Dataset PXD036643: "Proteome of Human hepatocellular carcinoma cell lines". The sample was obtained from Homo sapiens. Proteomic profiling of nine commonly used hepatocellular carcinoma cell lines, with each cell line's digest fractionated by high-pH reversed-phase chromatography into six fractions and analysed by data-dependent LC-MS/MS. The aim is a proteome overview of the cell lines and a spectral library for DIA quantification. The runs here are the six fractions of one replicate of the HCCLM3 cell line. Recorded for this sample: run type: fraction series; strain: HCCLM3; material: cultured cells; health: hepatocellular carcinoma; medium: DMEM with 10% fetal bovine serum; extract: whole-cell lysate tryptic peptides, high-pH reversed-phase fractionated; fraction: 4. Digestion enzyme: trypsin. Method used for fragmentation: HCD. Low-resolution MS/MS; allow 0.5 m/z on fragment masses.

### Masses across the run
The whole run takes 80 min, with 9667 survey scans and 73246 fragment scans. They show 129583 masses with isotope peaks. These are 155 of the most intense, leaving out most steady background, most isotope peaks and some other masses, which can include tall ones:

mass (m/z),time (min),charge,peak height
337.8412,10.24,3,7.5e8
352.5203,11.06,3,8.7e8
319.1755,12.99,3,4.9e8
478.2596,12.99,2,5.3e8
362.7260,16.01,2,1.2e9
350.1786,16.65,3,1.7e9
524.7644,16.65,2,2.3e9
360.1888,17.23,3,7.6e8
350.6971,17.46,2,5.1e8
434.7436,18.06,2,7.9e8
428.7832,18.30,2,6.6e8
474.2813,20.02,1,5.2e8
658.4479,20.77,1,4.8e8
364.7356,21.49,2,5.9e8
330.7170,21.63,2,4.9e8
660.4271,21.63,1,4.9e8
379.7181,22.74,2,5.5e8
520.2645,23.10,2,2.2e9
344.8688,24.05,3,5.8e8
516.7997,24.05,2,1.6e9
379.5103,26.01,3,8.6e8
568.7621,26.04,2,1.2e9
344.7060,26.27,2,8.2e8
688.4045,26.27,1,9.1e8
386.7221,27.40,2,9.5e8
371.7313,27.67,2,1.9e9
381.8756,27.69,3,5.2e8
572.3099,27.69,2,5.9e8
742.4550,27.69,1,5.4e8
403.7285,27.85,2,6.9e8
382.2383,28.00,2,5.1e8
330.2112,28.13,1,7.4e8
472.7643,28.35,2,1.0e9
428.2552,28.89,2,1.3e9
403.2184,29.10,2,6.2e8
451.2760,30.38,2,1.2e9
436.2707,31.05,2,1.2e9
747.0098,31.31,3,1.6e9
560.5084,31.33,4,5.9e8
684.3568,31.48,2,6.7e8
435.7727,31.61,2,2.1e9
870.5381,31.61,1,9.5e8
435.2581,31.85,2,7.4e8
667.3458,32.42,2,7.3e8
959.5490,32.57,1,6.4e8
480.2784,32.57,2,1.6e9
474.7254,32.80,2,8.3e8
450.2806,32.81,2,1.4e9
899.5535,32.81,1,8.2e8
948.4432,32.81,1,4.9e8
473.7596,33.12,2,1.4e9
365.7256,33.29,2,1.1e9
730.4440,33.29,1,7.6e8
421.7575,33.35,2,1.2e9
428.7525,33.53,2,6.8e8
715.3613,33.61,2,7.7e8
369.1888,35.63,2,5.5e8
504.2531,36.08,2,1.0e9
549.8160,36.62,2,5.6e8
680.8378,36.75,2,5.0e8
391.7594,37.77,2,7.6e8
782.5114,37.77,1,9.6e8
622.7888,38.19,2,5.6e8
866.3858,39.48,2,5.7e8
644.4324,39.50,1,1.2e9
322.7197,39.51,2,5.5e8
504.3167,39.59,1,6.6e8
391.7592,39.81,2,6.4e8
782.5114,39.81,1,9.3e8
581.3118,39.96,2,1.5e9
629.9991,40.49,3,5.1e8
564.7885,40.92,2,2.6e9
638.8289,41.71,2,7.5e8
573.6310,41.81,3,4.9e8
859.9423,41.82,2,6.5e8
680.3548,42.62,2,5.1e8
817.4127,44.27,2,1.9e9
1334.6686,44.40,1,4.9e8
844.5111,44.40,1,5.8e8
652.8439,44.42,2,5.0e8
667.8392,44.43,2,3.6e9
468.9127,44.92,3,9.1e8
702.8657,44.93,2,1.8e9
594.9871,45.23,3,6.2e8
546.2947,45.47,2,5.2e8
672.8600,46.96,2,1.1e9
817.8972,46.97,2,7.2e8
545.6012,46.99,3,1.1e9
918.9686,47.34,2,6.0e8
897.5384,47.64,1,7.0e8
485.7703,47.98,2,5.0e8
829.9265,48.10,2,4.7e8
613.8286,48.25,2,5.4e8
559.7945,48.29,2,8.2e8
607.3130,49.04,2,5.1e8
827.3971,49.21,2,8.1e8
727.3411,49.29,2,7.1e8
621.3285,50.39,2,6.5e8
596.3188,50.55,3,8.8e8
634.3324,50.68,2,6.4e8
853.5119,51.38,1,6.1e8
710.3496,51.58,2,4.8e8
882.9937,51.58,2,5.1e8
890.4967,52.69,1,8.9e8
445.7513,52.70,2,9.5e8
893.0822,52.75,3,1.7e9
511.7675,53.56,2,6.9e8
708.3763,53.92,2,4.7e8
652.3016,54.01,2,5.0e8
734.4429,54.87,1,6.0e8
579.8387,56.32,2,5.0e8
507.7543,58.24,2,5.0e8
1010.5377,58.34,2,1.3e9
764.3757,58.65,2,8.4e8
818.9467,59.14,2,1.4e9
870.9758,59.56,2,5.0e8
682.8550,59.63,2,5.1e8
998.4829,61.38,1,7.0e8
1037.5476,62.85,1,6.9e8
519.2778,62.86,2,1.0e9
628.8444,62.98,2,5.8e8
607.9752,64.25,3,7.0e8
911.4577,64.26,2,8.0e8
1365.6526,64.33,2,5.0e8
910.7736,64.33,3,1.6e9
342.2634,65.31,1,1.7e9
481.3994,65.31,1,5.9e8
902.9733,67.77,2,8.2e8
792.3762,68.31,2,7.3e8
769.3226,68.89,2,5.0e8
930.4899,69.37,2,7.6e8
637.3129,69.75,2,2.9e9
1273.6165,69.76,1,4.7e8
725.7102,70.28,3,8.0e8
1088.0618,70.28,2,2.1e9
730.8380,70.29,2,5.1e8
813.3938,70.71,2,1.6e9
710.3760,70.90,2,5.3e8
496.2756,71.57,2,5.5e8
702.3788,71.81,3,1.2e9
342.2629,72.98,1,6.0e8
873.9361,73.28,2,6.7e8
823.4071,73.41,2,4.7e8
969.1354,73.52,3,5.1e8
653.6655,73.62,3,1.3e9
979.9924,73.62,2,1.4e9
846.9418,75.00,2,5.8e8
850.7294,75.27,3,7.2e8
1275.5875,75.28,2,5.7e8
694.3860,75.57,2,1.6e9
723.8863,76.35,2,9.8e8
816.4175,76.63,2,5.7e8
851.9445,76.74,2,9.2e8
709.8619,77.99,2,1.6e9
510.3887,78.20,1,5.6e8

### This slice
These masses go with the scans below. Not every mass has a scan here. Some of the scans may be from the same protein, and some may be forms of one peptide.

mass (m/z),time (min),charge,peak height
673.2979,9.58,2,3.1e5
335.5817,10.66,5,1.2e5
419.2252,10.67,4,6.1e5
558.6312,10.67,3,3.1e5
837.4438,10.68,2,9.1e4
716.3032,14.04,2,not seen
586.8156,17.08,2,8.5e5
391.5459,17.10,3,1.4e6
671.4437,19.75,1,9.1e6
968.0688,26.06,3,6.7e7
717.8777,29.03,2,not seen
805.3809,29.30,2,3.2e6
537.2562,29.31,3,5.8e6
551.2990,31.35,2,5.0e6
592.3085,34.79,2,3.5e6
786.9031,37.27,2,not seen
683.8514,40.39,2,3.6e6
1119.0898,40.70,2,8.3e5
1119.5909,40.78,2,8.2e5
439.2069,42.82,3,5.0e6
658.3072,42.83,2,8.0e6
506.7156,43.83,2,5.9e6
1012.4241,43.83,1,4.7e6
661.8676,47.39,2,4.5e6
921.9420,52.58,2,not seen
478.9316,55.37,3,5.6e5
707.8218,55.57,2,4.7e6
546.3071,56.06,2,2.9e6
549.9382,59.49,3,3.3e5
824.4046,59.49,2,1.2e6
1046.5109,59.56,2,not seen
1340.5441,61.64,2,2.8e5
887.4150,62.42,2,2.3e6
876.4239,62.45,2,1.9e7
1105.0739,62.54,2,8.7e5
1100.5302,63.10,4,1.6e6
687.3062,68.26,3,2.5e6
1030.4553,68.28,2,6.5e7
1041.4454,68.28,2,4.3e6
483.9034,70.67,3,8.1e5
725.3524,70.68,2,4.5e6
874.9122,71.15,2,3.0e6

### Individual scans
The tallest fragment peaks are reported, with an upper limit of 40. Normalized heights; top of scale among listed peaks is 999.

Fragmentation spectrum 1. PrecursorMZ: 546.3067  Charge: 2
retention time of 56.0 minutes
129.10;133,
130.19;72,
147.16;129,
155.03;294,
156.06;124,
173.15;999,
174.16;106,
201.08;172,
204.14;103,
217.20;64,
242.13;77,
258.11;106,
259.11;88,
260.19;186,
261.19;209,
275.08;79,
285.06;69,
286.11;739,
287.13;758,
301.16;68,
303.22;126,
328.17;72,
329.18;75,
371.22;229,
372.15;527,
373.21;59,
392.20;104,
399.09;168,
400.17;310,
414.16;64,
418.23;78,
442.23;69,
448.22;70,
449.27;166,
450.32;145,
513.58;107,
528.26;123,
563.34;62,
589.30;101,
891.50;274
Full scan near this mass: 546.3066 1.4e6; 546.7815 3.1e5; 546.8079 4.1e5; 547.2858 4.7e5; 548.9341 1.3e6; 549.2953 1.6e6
Peaks accounted for: {"147.16": "y1 +K", "204.14": "y2 +G", "303.22": "y3 +V", "450.32": "y4 +F", "563.34": "y5 +L", "418.23": "y8 2+ +GDV", "891.50": "y9 +G", "201.08": "b2 +SL", "258.11": "b3 +G", "129.10": "y1-H2O", "173.15": "a2", "287.13": "a4"}
Interpretation: SLGGDVLFVGK (99%)
Source protein: 5'-3' exoribonuclease 2 (XRN2, Q9H0D6)

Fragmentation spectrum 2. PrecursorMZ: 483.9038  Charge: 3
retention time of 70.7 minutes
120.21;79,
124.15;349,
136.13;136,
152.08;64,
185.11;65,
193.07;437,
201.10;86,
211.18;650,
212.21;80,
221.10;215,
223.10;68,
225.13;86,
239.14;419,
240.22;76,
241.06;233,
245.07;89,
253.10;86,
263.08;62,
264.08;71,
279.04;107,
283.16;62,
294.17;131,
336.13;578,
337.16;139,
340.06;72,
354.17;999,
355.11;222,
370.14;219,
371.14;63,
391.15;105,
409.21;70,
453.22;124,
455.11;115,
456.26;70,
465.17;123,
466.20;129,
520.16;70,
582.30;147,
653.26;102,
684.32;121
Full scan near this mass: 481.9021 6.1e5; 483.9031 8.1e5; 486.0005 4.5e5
Peaks accounted for: {"294.17": "y2 +FK", "409.21": "y3 +D", "684.32": "y5 +FQ", "225.13": "b2 +HS", "340.06": "b3 +D", "453.22": "b4 +L", "582.30": "b5 +E", "653.26": "b6 +A", "391.15": "y3-H2O", "520.16": "y4-NH3", "120.21": "imm F"}
Interpretation: HSDLEALFQDFK (90%)
Source protein: Bridge-like lipid transfer protein family member 3B (BLTP3B, A0JNW5)

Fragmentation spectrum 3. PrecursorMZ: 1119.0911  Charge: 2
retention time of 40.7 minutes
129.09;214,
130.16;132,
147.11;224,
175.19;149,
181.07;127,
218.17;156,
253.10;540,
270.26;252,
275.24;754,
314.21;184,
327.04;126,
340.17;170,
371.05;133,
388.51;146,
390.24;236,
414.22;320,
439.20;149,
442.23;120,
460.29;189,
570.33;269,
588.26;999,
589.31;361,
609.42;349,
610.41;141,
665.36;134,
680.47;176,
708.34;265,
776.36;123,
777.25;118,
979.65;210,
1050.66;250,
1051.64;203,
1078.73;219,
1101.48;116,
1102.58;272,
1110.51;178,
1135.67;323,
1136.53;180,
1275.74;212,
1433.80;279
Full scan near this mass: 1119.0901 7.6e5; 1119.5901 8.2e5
Peaks accounted for: {"147.11": "y1 +K", "218.17": "y2 +A", "275.24": "y3 +G", "390.24": "y4 +D", "588.26": "y6 +PT", "776.36": "y8 +ST", "1102.58": "y12", "270.26": "b2 +IR", "609.42": "b5 +PLE", "1078.73": "b10", "1135.67": "b11 +G", "129.09": "y1-H2O", "570.33": "y6-H2O", "253.10": "b2-NH3", "680.47": "a6", "979.65": "a9", "1050.66": "a10", "1275.74": "a13", "1433.80": "a15", "589.31": "y6 13C", "610.41": "b5 13C", "1136.53": "b11 13C"}
Interpretation: IRPLEVPTTAGPASASTPTDGAK (99%)
Source protein: Proline-rich protein 12 (PRR12, Q9ULL5)

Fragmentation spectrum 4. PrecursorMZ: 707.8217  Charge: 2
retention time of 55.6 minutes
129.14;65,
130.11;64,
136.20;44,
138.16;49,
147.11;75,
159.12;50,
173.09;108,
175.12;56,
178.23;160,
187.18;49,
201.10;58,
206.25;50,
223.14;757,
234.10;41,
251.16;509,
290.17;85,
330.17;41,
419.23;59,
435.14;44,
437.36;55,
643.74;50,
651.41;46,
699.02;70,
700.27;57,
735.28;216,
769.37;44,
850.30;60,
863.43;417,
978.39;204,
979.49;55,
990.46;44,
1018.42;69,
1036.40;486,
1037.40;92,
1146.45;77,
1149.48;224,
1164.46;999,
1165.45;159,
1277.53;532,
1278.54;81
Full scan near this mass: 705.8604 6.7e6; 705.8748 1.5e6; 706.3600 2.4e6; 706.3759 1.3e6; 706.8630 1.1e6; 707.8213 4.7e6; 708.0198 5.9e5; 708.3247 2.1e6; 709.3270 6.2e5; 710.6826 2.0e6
Peaks accounted for: {"147.11": "y1 +K", "700.27": "y6", "863.43": "y7 +Y", "978.39": "y8 +D", "1164.46": "y9 +W", "1277.53": "y10 +L", "251.16": "b2 +HL", "437.36": "b3 +W", "129.14": "y1-H2O", "435.14": "y4-NH3", "1146.45": "y9-H2O", "234.10": "b2-NH3", "419.23": "b3-H2O", "223.14": "a2", "699.02": "p-H2O 2+", "136.20": "imm Y", "159.12": "imm W", "979.49": "y8 13C", "1165.45": "y9 13C", "1278.54": "y10 13C"}
Interpretation: HLWDYTFGPEK and a sodium ion in place of a proton (+21.982 Da), position not fixed by the fragments (90%)
Source protein: Actin-related protein 2 (ACTR2, P61160)

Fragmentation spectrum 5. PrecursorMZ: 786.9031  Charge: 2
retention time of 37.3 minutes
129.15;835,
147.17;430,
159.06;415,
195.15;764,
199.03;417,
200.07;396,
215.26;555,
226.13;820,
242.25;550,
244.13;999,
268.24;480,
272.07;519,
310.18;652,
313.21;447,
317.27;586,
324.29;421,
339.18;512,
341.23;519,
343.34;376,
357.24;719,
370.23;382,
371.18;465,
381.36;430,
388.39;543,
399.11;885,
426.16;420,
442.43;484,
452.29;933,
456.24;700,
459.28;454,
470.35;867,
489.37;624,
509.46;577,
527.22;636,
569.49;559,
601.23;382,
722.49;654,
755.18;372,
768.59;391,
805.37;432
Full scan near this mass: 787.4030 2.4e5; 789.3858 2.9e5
Peaks accounted for: {"147.17": "y1 +K", "244.13": "y2 +P", "601.23": "y6", "195.15": "b2 +HG", "129.15": "y1-H2O", "226.13": "y2-H2O"}
Interpretation: HGLTYATIDGSVNPK (90%)
Source protein: Transcription termination factor 2 (TTF2, Q9UNY4)

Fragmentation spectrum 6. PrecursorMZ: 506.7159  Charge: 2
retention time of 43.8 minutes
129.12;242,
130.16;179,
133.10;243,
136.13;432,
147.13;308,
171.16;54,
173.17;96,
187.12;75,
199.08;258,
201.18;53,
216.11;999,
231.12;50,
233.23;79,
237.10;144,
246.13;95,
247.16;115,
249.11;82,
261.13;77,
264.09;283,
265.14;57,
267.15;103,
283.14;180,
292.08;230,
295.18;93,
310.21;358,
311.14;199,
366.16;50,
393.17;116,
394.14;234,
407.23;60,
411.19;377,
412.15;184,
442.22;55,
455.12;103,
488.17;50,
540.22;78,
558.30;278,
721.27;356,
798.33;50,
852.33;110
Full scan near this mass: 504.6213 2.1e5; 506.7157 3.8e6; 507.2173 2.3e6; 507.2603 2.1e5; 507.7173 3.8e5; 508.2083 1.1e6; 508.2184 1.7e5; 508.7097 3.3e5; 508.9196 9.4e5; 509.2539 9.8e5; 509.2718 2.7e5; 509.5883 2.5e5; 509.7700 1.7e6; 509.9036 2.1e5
Peaks accounted for: {"147.13": "y1 +K", "310.21": "y2 +Y", "411.19": "y3 +T", "558.30": "y4 +F", "721.27": "y5 +Y", "852.33": "y6 +M", "292.08": "b2 +C(+57.02)M", "455.12": "b3 +Y", "129.12": "y1-H2O", "393.17": "y3-H2O", "394.14": "y3-NH3", "540.22": "y4-H2O", "133.10": "a1", "264.09": "a2", "136.13": "imm Y"}
Interpretation: C(+57.02)MYFTYK (99%)
Source protein: Elongin-C (ELOC, Q15369)

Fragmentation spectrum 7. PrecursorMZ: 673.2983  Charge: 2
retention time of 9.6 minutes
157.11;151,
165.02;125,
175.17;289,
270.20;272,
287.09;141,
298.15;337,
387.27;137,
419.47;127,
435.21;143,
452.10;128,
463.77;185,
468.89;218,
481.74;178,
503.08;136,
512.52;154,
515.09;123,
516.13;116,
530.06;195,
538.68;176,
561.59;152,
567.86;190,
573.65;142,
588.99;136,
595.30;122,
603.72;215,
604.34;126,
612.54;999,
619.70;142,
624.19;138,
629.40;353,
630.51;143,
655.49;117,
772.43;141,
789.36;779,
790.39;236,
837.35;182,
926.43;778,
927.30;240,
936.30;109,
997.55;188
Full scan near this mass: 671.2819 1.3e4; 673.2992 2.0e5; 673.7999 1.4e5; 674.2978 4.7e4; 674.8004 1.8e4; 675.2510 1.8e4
Peaks accounted for: no ion series assigned
Interpretation: no peptide assigned

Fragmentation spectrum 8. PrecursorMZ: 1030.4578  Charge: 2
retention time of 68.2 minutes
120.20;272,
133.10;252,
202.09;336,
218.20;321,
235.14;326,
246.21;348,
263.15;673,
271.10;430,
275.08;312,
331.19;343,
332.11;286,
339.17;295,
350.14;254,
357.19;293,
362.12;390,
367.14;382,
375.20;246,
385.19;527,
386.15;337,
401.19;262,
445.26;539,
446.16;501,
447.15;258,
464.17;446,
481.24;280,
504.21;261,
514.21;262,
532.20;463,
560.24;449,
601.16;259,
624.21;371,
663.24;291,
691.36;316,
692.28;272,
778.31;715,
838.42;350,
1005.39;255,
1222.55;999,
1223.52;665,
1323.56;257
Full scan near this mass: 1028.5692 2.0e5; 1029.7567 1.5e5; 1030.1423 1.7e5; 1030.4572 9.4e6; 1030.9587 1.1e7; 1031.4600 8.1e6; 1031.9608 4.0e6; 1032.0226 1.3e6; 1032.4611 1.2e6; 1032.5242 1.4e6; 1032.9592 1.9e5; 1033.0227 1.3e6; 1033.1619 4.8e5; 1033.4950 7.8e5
Peaks accounted for: {"218.20": "y2 +AK", "331.19": "y3 +L", "445.26": "y4 +N", "560.24": "y5 +D", "691.36": "y6 +M", "838.42": "y7 +F", "1222.55": "y11", "1323.56": "y12 +T", "263.15": "b2 +FD", "350.14": "b3 +S", "464.17": "b4 +N", "624.21": "b5 +C(+57.02)", "235.14": "a2", "1223.52": "y11 13C"}
Interpretation: FDSNC(+57.02)ITPGTEFMDNLAK (99%)
Source protein: 5'-3' exoribonuclease 2 (XRN2, Q9H0D6)

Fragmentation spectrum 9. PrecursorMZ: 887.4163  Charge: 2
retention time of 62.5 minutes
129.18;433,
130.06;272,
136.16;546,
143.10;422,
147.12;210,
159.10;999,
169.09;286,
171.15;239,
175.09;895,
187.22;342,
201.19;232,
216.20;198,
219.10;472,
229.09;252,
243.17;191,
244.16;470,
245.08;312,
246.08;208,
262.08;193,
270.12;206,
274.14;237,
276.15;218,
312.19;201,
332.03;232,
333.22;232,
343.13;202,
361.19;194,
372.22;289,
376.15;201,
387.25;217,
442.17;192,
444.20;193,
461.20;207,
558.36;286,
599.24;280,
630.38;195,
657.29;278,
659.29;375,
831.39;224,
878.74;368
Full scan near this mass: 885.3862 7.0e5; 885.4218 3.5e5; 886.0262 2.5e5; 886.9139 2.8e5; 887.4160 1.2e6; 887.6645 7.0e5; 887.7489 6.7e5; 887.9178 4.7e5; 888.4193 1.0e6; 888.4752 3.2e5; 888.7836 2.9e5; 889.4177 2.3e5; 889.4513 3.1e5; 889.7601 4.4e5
Peaks accounted for: no ion series assigned
Interpretation: none found

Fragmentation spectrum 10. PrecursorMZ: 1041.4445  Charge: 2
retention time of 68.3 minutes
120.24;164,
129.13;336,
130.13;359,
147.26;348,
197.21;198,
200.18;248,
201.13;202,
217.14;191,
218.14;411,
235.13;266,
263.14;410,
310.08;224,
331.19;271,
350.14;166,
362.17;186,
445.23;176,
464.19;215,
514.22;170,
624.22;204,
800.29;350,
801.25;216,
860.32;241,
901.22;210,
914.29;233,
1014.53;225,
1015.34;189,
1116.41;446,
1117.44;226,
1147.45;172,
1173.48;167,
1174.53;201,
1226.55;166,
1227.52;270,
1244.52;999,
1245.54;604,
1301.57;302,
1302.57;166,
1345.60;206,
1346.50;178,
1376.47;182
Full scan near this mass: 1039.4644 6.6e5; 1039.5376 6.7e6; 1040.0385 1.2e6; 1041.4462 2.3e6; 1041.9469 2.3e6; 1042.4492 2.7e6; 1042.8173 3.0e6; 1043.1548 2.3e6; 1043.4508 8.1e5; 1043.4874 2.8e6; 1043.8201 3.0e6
Compared with scan 8, this peptide measures about 21.97 Da heavier. Recurring here: scan 8's b2, b3, b4, b5, y2, y3 and y4. Moved by the same mass: that scan's y7 to 860.32, y11 to 1244.52, y12 to 1345.60.
Peaks accounted for: {"147.26": "y1 +K", "218.14": "y2 +A", "331.19": "y3 +L", "445.23": "y4 +N", "860.32": "y7 +FMD(+21.98)", "1147.45": "y10 +GTE", "1244.52": "y11 +P", "1345.60": "y12 +T", "263.14": "b2 +FD", "350.14": "b3 +S", "464.19": "b4 +N", "624.22": "b5 +C(+57.02)", "129.13": "y1-H2O", "200.18": "y2-H2O", "1226.55": "y11-H2O", "1227.52": "y11-NH3", "235.13": "a2", "1245.54": "y11 13C", "1346.50": "y12 13C"}
Interpretation: FDSNC(+57.02)ITPGTEFMDNLAK, carrying a sodium ion in place of a proton (+21.982 Da) at an undetermined site (90%)
Source protein: 5'-3' exoribonuclease 2 (XRN2, Q9H0D6)

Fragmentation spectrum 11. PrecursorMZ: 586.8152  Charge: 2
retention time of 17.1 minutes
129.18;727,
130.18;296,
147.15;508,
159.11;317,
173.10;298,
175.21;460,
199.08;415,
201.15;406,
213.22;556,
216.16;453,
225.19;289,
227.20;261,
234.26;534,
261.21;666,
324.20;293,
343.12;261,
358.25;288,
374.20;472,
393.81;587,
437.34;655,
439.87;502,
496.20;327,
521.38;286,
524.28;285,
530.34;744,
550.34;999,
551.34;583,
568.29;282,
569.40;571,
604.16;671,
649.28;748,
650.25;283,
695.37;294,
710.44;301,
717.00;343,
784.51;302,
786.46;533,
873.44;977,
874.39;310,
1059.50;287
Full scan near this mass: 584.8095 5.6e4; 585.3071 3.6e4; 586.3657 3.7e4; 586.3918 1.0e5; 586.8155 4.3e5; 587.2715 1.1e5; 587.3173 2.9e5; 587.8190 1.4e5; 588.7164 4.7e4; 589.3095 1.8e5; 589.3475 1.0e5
Peaks accounted for: {"147.15": "y1 +K", "234.26": "y2 +S", "550.34": "y6", "649.28": "y7 +V", "786.46": "y8 +H", "393.81": "y8 2+", "873.44": "y9 +S", "437.34": "y9 2+", "1059.50": "y11 +SV", "530.34": "y11 2+", "201.15": "b2 +IS", "524.28": "b5 +VSH", "129.18": "y1-H2O", "521.38": "y11-H2O 2+", "173.10": "a2", "650.25": "y7 13C", "874.39": "y9 13C"}
Interpretation: ISVSHVGSTASK (99%)
Source protein: tRNA pseudouridine synthase Pus10 (PUS10, Q3MIT2)

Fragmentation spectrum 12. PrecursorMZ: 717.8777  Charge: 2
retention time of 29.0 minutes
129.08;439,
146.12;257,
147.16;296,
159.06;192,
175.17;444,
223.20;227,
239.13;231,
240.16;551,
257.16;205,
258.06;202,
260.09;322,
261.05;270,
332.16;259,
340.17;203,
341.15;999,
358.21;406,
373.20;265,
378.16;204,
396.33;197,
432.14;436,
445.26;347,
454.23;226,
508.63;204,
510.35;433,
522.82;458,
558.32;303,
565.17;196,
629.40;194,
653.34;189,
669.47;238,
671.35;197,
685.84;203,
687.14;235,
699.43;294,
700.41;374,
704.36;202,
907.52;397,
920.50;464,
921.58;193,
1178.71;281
Peaks accounted for: {"147.16": "y1 +K", "260.09": "y2 +L", "373.20": "y3 +I", "510.35": "y4 +H", "704.36": "y6 +GH", "1178.71": "y10", "257.16": "b2 +QQ", "358.21": "b3 +T", "129.08": "y1-H2O", "629.40": "y5-H2O", "239.13": "b2-H2O", "240.16": "b2-NH3", "340.17": "b3-H2O", "341.15": "b3-NH3", "907.52": "b8-H2O"}
Interpretation: QQTMELGHHILK (99%)
Source protein: Protein TANC1 (TANC1, Q9C0D5)

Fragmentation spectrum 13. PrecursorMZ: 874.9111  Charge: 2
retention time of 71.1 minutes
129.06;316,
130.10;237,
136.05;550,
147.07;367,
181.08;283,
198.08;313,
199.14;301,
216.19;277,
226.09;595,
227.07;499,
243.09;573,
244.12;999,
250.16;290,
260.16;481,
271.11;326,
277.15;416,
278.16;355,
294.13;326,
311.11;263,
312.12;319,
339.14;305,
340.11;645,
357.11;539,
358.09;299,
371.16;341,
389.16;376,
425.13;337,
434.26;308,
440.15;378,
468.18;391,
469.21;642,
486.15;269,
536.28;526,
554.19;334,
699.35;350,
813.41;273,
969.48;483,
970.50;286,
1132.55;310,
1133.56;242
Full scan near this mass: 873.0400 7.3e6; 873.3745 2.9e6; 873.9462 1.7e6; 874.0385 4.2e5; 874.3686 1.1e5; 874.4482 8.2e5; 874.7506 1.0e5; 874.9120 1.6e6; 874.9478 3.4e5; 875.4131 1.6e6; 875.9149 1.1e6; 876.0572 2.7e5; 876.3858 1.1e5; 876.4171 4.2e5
Peaks accounted for: {"147.07": "y1 +K", "260.16": "y2 +I", "389.16": "y3 +E", "536.28": "y4 +F", "699.35": "y5 +Y", "813.41": "y6 +N", "969.48": "y8 +GV", "1132.55": "y9 +Y", "244.12": "b2 +QD", "357.11": "b3 +L", "486.15": "b4 +E", "129.06": "y1-H2O", "226.09": "b2-H2O", "339.14": "b3-H2O", "340.11": "b3-NH3", "468.18": "b4-H2O", "469.21": "b4-NH3", "216.19": "a2", "136.05": "imm Y", "970.50": "y8 13C", "1133.56": "y9 13C"}
Interpretation: QDLEMYGVNYFEIK (99%)
Source protein: Radixin (RDX, P35241)

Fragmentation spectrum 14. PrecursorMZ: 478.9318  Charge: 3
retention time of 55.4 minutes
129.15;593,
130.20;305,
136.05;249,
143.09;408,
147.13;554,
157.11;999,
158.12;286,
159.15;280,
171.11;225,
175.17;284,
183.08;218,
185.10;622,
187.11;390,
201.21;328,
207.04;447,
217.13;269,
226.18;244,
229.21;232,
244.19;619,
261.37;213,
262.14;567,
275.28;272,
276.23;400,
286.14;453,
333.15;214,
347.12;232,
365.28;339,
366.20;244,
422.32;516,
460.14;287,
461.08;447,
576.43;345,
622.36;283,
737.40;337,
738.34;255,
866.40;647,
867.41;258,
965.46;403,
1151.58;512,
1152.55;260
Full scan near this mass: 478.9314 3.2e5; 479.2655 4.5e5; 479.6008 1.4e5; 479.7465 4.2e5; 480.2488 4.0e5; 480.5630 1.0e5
Peaks accounted for: {"147.13": "y1 +K", "275.28": "y2 +K", "422.32": "y3 +F", "622.36": "y5 +SI", "737.40": "y6 +D", "866.40": "y7 +E", "965.46": "y8 +V", "1151.58": "y10 +GE", "576.43": "y10 2+", "185.10": "b2 +LA", "171.11": "b4 2+ +VG", "129.15": "y1-H2O", "276.23": "b6-H2O 2+", "157.11": "a2", "867.41": "y7 13C", "1152.55": "y10 13C"}
Interpretation: LAVGEVEDSIFKK (99%)
Source protein: 5'-3' exoribonuclease 2 (XRN2, Q9H0D6)

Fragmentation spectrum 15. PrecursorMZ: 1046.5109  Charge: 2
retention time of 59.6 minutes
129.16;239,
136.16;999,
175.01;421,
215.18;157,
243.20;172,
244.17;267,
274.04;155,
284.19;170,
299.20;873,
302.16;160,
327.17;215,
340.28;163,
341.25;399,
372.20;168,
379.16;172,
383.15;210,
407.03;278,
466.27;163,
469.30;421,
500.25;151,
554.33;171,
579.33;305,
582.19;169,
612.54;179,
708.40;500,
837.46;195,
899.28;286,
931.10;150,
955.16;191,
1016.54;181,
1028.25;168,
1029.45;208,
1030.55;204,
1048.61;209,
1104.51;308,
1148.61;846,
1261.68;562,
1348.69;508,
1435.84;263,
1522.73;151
Peaks accounted for: {"175.01": "y1 +R", "466.27": "y3 +YK", "579.33": "y4 +L", "708.40": "y5 +E", "837.46": "y6 +E", "1148.61": "y9 +TPL", "1261.68": "y10 +I", "1348.69": "y11 +S", "1435.84": "y12 +S", "1522.73": "y13 +S", "327.17": "b2 +YY", "1029.45": "y8-H2O", "299.20": "a2"}
Interpretation: YYGGESSSITPLEELYKR (99%)
Source protein: Rab GDP dissociation inhibitor alpha (GDI1, P31150)

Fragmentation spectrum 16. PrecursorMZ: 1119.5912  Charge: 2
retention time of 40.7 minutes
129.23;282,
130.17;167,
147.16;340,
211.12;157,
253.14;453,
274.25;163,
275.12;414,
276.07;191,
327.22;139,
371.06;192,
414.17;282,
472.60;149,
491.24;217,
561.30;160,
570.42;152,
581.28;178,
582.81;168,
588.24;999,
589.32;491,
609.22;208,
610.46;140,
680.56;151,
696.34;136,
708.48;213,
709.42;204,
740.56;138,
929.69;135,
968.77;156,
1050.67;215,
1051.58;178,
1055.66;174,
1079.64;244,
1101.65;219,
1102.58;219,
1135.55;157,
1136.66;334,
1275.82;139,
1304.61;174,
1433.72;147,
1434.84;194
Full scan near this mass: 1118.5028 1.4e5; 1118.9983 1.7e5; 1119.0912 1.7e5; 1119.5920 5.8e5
Peaks accounted for: {"147.16": "y1 +K", "275.12": "y3 +GA", "491.24": "y5 +TD", "588.24": "y6 +P", "1102.58": "y12", "609.22": "b5", "708.48": "b6 +V", "1135.55": "b11", "253.14": "b2-NH3", "581.28": "a5", "1050.67": "a10", "589.32": "y6 13C"}
Interpretation: IRPLEVPTTAGPASASTPTDGAK with an M+1 precursor (90%)
Source protein: Proline-rich protein 12 (PRR12, Q9ULL5)

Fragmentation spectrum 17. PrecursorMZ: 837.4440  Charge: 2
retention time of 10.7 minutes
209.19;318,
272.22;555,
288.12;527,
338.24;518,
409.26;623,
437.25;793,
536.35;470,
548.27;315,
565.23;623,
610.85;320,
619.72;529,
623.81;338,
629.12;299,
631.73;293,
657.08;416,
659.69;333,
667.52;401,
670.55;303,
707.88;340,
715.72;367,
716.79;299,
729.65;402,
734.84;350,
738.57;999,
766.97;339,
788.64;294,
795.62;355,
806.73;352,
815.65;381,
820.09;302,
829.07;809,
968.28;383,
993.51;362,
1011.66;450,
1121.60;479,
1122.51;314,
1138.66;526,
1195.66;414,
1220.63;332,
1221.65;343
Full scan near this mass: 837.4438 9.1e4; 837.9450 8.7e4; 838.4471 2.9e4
Peaks accounted for: {"565.23": "y4", "1138.66": "y10", "738.57": "y13 2+ +THV", "437.25": "b4", "536.35": "b5 +V", "409.26": "a4", "272.22": "y2 or a3"}
Interpretation: VVTHVQSGTAEHRPR (90%)
Source protein: Protein TANC1 (TANC1, Q9C0D5)

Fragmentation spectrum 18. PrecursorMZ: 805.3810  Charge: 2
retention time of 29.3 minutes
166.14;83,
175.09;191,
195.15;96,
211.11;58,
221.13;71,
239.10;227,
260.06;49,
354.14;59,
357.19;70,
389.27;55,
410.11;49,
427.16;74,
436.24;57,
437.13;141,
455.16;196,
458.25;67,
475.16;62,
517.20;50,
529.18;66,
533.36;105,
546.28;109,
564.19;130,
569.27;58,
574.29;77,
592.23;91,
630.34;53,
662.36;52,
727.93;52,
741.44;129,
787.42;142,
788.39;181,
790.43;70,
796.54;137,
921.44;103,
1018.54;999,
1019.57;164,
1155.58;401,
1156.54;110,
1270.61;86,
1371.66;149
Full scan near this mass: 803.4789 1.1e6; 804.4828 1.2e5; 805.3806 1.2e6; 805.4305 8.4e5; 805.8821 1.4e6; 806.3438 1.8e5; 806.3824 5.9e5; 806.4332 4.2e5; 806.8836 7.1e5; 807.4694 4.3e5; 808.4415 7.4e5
Peaks accounted for: {"175.09": "y1 +R", "389.27": "y3 +LT", "662.36": "y5 +C(+57.02)I", "790.43": "y6 +Q", "921.44": "y7 +M", "1018.54": "y8 +P", "1155.58": "y9 +H", "1270.61": "y10 +D", "1371.66": "y11 +T", "239.10": "b2 +HT", "455.16": "b4 +TD", "592.23": "b5 +H", "569.27": "y9-H2O 2+", "727.93": "y12-H2O 2+", "221.13": "b2-H2O", "437.13": "b4-H2O", "574.29": "b5-H2O", "211.11": "a2", "427.16": "a4", "564.19": "a5", "796.54": "p-H2O 2+", "1019.57": "y8 13C", "1156.54": "y9 13C"}
Interpretation: HTTDHPMQC(+57.02)ILTR (99%)
Source protein: E3 ubiquitin-protein ligase KCMF1 (KCMF1, Q9P0J7)

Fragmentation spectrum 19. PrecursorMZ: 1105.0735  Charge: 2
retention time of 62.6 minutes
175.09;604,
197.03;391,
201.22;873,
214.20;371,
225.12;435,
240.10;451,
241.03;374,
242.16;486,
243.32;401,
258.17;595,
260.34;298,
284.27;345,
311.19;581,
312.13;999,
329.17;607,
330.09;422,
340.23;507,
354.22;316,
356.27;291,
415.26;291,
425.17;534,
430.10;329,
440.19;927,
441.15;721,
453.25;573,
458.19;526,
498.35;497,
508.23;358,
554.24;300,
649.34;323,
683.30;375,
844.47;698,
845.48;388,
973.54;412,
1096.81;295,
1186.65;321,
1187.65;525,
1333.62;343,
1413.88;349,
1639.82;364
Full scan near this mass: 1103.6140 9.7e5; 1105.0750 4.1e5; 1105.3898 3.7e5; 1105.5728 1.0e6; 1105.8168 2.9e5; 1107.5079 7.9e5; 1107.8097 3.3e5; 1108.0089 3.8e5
Peaks accounted for: {"175.09": "y1 +R", "498.35": "y4 +PLL", "844.47": "y8", "973.54": "y9 +E", "1186.65": "y11 +NV", "1413.88": "y13 +NL", "258.17": "b2 +QE", "329.17": "b3 +A", "458.19": "b4 +E", "240.10": "b2-H2O", "311.19": "b3-H2O", "312.13": "b3-NH3", "440.19": "b4-H2O", "554.24": "b5-NH3", "1096.81": "p-NH3 2+", "845.48": "y8 13C"}
Interpretation: QEAEIPGANLNVEGTSTPLLR (90%)
Source protein: Transcription termination factor 2 (TTF2, Q9UNY4)

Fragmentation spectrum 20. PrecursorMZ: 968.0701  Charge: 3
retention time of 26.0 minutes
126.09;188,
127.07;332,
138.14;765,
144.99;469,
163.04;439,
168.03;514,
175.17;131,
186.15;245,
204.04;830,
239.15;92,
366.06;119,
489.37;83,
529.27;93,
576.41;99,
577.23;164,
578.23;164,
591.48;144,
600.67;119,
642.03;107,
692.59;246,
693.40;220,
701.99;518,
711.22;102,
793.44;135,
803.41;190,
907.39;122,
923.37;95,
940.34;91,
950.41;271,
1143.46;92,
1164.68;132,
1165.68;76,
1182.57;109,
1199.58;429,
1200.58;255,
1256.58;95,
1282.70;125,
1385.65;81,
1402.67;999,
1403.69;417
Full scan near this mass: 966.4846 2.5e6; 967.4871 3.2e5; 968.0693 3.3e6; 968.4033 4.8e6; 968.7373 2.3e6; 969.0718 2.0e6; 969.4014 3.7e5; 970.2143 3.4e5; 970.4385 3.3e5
Peaks accounted for: no ion series assigned
Interpretation: no peptide assigned

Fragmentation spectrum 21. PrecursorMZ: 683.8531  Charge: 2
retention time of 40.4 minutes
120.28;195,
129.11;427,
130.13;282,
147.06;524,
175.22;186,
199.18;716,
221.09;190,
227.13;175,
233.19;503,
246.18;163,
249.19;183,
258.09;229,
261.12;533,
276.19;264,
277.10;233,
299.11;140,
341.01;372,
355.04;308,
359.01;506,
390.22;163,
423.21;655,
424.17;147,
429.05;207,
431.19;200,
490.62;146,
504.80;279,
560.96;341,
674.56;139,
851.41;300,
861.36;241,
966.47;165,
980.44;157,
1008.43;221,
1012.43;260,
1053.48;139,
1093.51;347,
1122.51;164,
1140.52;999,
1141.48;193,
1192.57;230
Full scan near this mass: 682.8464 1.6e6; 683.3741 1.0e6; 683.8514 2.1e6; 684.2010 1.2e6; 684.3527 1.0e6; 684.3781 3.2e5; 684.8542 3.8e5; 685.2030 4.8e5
Peaks accounted for: {"147.06": "y1 +K", "246.18": "y2 +V", "966.47": "y8", "1053.48": "y9 +S", "1140.52": "y10 +S", "227.13": "b2 +LI", "861.36": "b8", "431.19": "b8 2+", "1008.43": "b9 +F", "504.80": "b9 2+", "129.11": "y1-H2O", "1122.51": "y10-H2O", "199.18": "a2", "980.44": "a9", "1192.57": "a11", "1141.48": "y10 13C"}
Interpretation: LISSDGHEFIVK + a sodium ion in place of a proton (+21.982 Da) (site open) (90%)
Source protein: Elongin-C (ELOC, Q15369)

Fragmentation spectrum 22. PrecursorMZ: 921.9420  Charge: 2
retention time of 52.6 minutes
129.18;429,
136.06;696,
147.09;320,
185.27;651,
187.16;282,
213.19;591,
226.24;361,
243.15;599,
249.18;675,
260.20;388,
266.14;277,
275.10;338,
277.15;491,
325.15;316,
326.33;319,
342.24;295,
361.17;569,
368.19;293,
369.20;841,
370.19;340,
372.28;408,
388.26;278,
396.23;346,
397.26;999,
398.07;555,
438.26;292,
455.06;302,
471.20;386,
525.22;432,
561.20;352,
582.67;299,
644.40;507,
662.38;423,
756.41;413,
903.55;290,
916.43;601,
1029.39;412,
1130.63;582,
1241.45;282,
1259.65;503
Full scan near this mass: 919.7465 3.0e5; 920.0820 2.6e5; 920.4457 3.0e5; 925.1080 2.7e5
Peaks accounted for: {"756.41": "y6", "916.43": "y7 +C(+57.02)", "1029.39": "y8 +L", "1130.63": "y9 +T", "1259.65": "y10 +E", "213.19": "b2 +VL", "342.24": "b3 +E", "471.20": "b4 +E", "1241.45": "y10-H2O", "185.27": "a2"}
Interpretation: VLEELETLC(+57.02)HQNMAR (99%)
Source protein: E3 ubiquitin-protein ligase Jade-2 (JADE2, Q9NQC1)

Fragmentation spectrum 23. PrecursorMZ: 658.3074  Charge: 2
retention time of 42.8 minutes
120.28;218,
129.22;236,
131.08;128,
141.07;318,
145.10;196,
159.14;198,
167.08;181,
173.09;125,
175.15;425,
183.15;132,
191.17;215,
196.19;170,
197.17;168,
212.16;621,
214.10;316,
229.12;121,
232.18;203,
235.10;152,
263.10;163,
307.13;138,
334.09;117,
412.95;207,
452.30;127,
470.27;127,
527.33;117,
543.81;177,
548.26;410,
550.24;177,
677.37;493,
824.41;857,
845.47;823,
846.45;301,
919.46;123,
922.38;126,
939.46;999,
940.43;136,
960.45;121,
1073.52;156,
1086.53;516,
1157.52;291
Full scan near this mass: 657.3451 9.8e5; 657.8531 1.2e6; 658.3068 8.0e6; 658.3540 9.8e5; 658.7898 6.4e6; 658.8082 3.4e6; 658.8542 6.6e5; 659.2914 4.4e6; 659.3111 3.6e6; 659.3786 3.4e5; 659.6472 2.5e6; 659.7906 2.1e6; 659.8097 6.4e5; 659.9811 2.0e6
Peaks accounted for: {"175.15": "y1 +R", "548.26": "y4 +NMK", "677.37": "y5 +E", "824.41": "y6 +F", "412.95": "y6 2+", "939.46": "y7 +D", "470.27": "y7 2+", "1086.53": "y8 +F", "543.81": "y8 2+", "1157.52": "y9 +A", "159.14": "b2 +GT", "922.38": "y7-NH3", "141.07": "b2-H2O", "212.16": "b3-H2O", "131.08": "a2", "120.28": "imm F", "940.43": "y7 13C"}
Interpretation: GTAFDFENMKR (99%)
Source protein: Rab GDP dissociation inhibitor alpha (GDI1, P31150)

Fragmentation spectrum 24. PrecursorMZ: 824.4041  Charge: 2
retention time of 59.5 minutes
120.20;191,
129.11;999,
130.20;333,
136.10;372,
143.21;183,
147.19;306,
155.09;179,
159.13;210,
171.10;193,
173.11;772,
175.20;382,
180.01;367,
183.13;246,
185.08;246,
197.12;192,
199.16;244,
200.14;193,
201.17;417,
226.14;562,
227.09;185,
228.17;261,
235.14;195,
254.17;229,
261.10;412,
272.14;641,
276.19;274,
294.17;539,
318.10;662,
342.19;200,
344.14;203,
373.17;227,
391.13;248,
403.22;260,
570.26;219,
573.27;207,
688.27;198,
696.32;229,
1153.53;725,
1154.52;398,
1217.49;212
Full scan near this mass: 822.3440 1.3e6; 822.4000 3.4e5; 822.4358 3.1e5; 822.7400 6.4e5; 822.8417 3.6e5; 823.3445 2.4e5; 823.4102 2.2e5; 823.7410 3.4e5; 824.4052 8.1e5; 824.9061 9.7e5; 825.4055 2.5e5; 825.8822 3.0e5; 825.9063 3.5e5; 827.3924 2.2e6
Peaks accounted for: {"147.19": "y1 +K", "294.17": "y2 +F", "570.26": "y4 +YI", "276.19": "b2 +FK", "391.13": "b3 +D", "129.11": "y1-H2O", "373.17": "b3-H2O", "136.10": "imm Y"}
Interpretation: FKDPQFAEDYIFK (85%)
Source protein: 5'-3' exoribonuclease 2 (XRN2, Q9H0D6)

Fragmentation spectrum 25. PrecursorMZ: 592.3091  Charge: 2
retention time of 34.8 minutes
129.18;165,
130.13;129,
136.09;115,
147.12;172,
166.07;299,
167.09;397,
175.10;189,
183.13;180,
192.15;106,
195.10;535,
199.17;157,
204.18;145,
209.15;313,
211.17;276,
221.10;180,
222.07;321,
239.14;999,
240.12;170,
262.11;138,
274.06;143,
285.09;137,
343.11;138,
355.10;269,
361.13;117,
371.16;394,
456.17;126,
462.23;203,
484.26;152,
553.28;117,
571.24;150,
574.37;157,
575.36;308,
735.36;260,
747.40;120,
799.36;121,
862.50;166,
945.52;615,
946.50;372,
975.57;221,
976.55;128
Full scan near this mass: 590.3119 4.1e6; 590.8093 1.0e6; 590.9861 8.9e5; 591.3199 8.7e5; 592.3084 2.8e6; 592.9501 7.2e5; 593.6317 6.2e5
Peaks accounted for: {"147.12": "y1 +K", "262.11": "y2 +D", "462.23": "y4 +SL", "575.36": "y5 +L", "735.36": "y6 +C(+57.02)", "945.52": "y8 +PI", "239.14": "b2 +TH", "129.18": "y1-H2O", "221.10": "b2-H2O", "211.17": "a2", "946.50": "y8 13C"}
Interpretation: THPIC(+57.02)LSLDK (99%)
Source protein: Bridge-like lipid transfer protein family member 3B (BLTP3B, A0JNW5)

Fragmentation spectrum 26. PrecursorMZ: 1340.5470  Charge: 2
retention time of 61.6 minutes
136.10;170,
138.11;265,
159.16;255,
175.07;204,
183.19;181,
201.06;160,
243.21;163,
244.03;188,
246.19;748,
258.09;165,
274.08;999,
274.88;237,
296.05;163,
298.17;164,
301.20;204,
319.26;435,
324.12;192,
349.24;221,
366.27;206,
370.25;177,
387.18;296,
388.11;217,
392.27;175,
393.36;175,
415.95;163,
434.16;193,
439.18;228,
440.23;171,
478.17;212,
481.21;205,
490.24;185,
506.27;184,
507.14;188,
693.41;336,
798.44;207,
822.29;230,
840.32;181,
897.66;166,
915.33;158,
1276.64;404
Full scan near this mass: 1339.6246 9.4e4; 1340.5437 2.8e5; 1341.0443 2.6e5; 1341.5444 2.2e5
Peaks accounted for: {"175.07": "y1 +R", "478.17": "y4 +TTT", "693.41": "y7 +SGA", "822.29": "y8 +E", "274.08": "b2 +C(+57.02)L", "387.18": "b3 +I", "258.09": "y2-H2O", "246.19": "a2", "136.10": "imm Y"}
Interpretation: C(+57.02)LIC(+57.02)YDYDLC(+57.02)ASC(+57.02)YESGATTTR with an M+1 precursor (85%)
Source protein: E3 ubiquitin-protein ligase KCMF1 (KCMF1, Q9P0J7)

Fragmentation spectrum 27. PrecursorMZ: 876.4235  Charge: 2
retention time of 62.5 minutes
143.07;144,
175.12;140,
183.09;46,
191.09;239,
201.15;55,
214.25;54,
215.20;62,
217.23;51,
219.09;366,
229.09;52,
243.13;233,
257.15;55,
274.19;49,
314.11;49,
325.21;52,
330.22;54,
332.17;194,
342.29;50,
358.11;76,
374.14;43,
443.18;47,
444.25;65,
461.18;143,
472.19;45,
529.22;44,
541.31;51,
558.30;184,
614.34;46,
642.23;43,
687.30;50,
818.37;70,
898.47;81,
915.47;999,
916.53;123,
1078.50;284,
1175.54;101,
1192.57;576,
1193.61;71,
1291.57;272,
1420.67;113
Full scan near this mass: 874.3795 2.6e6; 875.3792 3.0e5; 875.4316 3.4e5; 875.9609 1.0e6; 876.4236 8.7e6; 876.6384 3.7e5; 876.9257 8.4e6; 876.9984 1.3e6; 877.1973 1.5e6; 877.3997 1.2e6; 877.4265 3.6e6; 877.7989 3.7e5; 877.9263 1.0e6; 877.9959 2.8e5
Peaks accounted for: {"175.12": "y1 +R", "274.19": "y2 +V", "444.25": "y4 +GI", "558.30": "y5 +N", "687.30": "y6 +E", "818.37": "y7 +M", "915.47": "y8 +P", "1078.50": "y9 +Y", "1192.57": "y10 +N", "1291.57": "y11 +V", "1420.67": "y12 +E", "219.09": "b2 +SM", "332.17": "b3 +L", "461.18": "b4 +E", "257.15": "y2-NH3", "541.31": "y5-NH3", "898.47": "y8-NH3", "1175.54": "y10-NH3", "201.15": "b2-H2O", "314.11": "b3-H2O", "443.18": "b4-H2O", "191.09": "a2", "916.53": "y8 13C", "1193.61": "y10 13C"}
Interpretation: SMLEVNYPMENGIVR (99%)
Source protein: Actin-related protein 2 (ACTR2, P61160)

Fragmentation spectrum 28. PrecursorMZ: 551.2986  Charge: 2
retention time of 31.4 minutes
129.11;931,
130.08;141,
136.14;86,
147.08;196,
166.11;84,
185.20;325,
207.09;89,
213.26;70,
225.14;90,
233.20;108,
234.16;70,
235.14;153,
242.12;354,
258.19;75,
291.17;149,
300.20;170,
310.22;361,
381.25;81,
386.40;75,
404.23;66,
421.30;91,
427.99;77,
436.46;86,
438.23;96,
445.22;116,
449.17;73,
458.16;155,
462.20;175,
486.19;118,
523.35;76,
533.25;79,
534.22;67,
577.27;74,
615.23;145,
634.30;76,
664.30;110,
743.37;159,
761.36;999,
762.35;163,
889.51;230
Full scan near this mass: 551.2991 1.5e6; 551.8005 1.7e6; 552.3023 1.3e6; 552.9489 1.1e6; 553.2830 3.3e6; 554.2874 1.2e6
Peaks accounted for: {"147.08": "y1 +K", "462.20": "y3 +WE", "577.27": "y4 +D", "664.30": "y5 +S", "761.36": "y6 +P", "381.25": "y6 2+", "889.51": "y7 +K", "213.26": "b2 +VL", "438.23": "b4 +KP", "129.11": "y1-H2O", "258.19": "y2-H2O", "743.37": "y6-H2O", "421.30": "b4-NH3", "185.20": "a2", "445.22": "y3-NH3 or y7 2+", "762.35": "y6 13C"}
Interpretation: VLKPSDWEK (99%)
Source protein: 5'-3' exoribonuclease 2 (XRN2, Q9H0D6)

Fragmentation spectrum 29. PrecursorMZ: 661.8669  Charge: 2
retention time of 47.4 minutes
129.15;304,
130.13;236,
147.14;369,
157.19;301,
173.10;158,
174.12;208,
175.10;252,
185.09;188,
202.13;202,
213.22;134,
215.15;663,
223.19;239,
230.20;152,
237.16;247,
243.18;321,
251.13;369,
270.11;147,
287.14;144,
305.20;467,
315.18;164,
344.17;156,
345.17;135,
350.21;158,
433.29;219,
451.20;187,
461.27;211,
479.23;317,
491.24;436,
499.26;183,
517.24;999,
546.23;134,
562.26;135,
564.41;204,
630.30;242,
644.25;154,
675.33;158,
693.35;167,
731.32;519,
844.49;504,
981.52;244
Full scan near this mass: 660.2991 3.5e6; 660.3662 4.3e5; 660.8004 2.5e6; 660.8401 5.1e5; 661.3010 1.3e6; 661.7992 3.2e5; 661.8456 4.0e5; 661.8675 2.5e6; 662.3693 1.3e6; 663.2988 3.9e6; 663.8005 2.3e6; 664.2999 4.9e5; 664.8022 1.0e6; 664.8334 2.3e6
Peaks accounted for: {"147.14": "y1 +K", "305.20": "y3 +GT", "517.24": "y5 +PD", "630.30": "y6 +L", "731.32": "y7 +T", "844.49": "y8 +L", "981.52": "y9 +H", "491.24": "y9 2+", "243.18": "b2 +EI", "479.23": "b4 +VH", "693.35": "b6 +LT", "129.15": "y1-H2O", "230.20": "y2-H2O", "287.14": "y3-H2O", "499.26": "y5-H2O", "461.27": "b4-H2O", "675.33": "b6-H2O", "215.15": "a2", "451.20": "a4", "564.41": "a5"}
Interpretation: EIVHLTLPDGTK (99%)
Source protein: V-type proton ATPase subunit B, brain isoform (ATP6V1B2, P21281)

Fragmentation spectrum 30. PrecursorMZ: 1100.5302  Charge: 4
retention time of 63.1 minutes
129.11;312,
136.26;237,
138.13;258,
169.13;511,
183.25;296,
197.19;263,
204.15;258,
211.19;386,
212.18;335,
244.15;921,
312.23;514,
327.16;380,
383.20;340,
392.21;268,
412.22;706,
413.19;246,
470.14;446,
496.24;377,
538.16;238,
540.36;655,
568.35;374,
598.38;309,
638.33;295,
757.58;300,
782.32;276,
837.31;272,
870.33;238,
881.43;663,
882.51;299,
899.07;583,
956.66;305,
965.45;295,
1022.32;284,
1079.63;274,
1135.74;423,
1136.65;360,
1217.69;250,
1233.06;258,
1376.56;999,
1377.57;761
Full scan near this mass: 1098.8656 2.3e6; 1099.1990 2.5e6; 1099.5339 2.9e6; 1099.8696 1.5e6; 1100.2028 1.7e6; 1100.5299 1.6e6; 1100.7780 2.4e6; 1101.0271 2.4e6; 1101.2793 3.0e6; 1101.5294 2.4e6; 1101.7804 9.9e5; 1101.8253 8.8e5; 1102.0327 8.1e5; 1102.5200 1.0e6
Peaks accounted for: {"244.15": "y2 +PK", "412.22": "y4 +PA", "540.36": "y5 +K", "881.43": "y8 +PED", "1376.56": "y12", "899.07": "y16 2+", "956.66": "y17 2+ +N(+0.98)", "1022.32": "y18 2+ +M", "1079.63": "y19 2+ +D", "1135.74": "y20 2+ +L", "1217.69": "y21 2+ +Y", "211.19": "b2 +IP", "496.24": "b5 +VDA", "129.11": "y1-H2O", "638.33": "y6-NH3", "183.25": "a2", "757.58": "y13 2+ or y20 3+", "870.33": "y15 2+ or b16 2+", "413.19": "y4 13C", "882.51": "y8 13C", "1377.57": "y12 13C"}
Interpretation: IPVDASKPNPNDVEFDNLYLDMN(+0.98)GIIHPC(+57.02)THPEDKPAPK (85%)
Source protein: 5'-3' exoribonuclease 2 (XRN2, Q9H0D6)

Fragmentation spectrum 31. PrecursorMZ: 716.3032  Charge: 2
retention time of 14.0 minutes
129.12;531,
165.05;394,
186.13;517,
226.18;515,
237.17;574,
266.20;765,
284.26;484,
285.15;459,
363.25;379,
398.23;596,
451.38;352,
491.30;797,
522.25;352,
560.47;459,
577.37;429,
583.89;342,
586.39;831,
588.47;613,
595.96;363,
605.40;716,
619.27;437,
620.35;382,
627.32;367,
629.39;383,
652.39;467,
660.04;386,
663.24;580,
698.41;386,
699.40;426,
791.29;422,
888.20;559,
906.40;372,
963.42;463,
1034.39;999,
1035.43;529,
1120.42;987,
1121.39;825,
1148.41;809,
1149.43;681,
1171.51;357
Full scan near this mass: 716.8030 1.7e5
Peaks accounted for: {"284.26": "y2 +HK", "906.40": "y7", "963.42": "y8 +G", "1034.39": "y9 +A", "1171.51": "y10 +H", "586.39": "y10 2+", "660.04": "y11 2+ +F", "398.23": "b3 +IFH", "663.24": "b6 +AGD(+21.98)", "1148.41": "b10", "129.12": "y1-H2O", "266.20": "y2-H2O", "1035.43": "y9 13C", "1149.43": "b10 13C"}
Interpretation: IFHAGDC(+57.02)GMHHK + a sodium ion in place of a proton (+21.982 Da) (site open) (90%)
Source protein: Alpha-1,6-mannosyl-glycoprotein 2-beta-N-acetylglucosaminyltransferase (MGAT2, Q10469)

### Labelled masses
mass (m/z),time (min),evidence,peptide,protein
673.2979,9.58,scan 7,not assigned,-
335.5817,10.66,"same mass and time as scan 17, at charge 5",VVTHVQSGTAEHRPR,TANC1
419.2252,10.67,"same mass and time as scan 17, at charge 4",VVTHVQSGTAEHRPR,TANC1
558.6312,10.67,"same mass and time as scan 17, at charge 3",VVTHVQSGTAEHRPR,TANC1
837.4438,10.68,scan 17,VVTHVQSGTAEHRPR,TANC1
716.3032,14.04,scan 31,IFHAGDC(+57.02)GMHHK with a sodium ion in place of a proton (+21.982 Da) (unlocalised),MGAT2
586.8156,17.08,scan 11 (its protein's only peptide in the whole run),ISVSHVGSTASK,PUS10 (rests on one peptide)
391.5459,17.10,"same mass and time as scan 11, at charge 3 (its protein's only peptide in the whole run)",ISVSHVGSTASK,PUS10 (rests on one peptide)
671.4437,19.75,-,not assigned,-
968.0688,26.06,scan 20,not assigned,-
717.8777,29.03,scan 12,QQTMELGHHILK,TANC1
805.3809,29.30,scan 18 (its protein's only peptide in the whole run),HTTDHPMQC(+57.02)ILTR,KCMF1 (rests on one peptide)
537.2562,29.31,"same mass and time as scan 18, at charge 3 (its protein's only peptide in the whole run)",HTTDHPMQC(+57.02)ILTR,KCMF1 (rests on one peptide)
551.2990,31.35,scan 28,VLKPSDWEK,XRN2
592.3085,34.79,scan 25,THPIC(+57.02)LSLDK,BLTP3B
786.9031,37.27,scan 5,HGLTYATIDGSVNPK,TTF2
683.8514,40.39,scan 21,"LISSDGHEFIVK, carrying a sodium ion in place of a proton (+21.982 Da) at an undetermined site",ELOC
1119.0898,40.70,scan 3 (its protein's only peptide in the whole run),IRPLEVPTTAGPASASTPTDGAK,PRR12 (rests on one peptide)
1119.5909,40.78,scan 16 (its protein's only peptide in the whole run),IRPLEVPTTAGPASASTPTDGAK with an M+1 precursor,PRR12 (rests on one peptide)
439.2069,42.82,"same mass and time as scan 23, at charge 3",GTAFDFENMKR,GDI1
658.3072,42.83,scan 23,GTAFDFENMKR,GDI1
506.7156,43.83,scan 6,C(+57.02)MYFTYK,ELOC
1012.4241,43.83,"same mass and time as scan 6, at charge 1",C(+57.02)MYFTYK,ELOC
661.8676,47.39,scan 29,EIVHLTLPDGTK,ATP6V1B2
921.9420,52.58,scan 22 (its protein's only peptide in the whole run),VLEELETLC(+57.02)HQNMAR,JADE2 (rests on one peptide)
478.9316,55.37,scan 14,LAVGEVEDSIFKK,XRN2
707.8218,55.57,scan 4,"HLWDYTFGPEK plus a sodium ion in place of a proton (+21.982 Da), site not determined",ACTR2
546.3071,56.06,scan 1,SLGGDVLFVGK,XRN2
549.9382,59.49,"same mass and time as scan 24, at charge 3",FKDPQFAEDYIFK,XRN2
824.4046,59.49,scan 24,FKDPQFAEDYIFK,XRN2
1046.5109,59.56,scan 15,YYGGESSSITPLEELYKR,GDI1
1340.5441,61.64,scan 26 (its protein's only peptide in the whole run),C(+57.02)LIC(+57.02)YDYDLC(+57.02)ASC(+57.02)YESGATTTR with an M+1 precursor,KCMF1 (rests on one peptide)
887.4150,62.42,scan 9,not assigned,-
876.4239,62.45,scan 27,SMLEVNYPMENGIVR,ACTR2
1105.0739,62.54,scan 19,QEAEIPGANLNVEGTSTPLLR,TTF2
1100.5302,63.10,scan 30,IPVDASKPNPNDVEFDNLYLDMN(+0.98)GIIHPC(+57.02)THPEDKPAPK,XRN2
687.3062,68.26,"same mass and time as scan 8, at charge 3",FDSNC(+57.02)ITPGTEFMDNLAK,XRN2
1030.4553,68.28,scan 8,FDSNC(+57.02)ITPGTEFMDNLAK,XRN2
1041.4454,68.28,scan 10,"FDSNC(+57.02)ITPGTEFMDNLAK plus a sodium ion in place of a proton (+21.982 Da), site not determined",XRN2
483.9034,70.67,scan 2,HSDLEALFQDFK,BLTP3B
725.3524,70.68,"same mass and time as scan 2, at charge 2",HSDLEALFQDFK,BLTP3B
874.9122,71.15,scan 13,QDLEMYGVNYFEIK,RDX

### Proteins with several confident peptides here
- Scans 1, 8, 10, 14, 24, 28 and 30: 6 peptides of 5'-3' exoribonuclease 2 (XRN2, Q9H0D6). These scans cover residues 34-72, 155-172, 394-406, 678-688, 755-767 and 780-788 of its 950 residues.
- Scans 2 and 25: 2 peptides of Bridge-like lipid transfer protein family member 3B (BLTP3B, A0JNW5). These scans cover residues 77-86 and 620-631 of its 1464 residues.
- Scans 4 and 27: 2 peptides of Actin-related protein 2 (ACTR2, P61160). These scans cover residues 66-80 and 87-97 of its 394 residues.
- Scans 5 and 19: 2 peptides of Transcription termination factor 2 (TTF2, Q9UNY4). These scans cover residues 708-728 and 1032-1046 of its 1162 residues.
- Scans 6 and 21: 2 peptides of Elongin-C (ELOC, Q15369). These scans cover residues 21-32 and 74-80 of its 112 residues.
- Scans 12 and 17: 2 peptides of Protein TANC1 (TANC1, Q9C0D5). These scans cover residues 857-868 and 1705-1719 of its 1861 residues.
- Scans 15 and 23: 2 peptides of Rab GDP dissociation inhibitor alpha (GDI1, P31150). These scans cover residues 38-55 and 426-436 of its 447 residues.
- Scans 18 and 26: 2 peptides of E3 ubiquitin-protein ligase KCMF1 (KCMF1, Q9P0J7). These scans cover residues 24-58 of its 381 residues.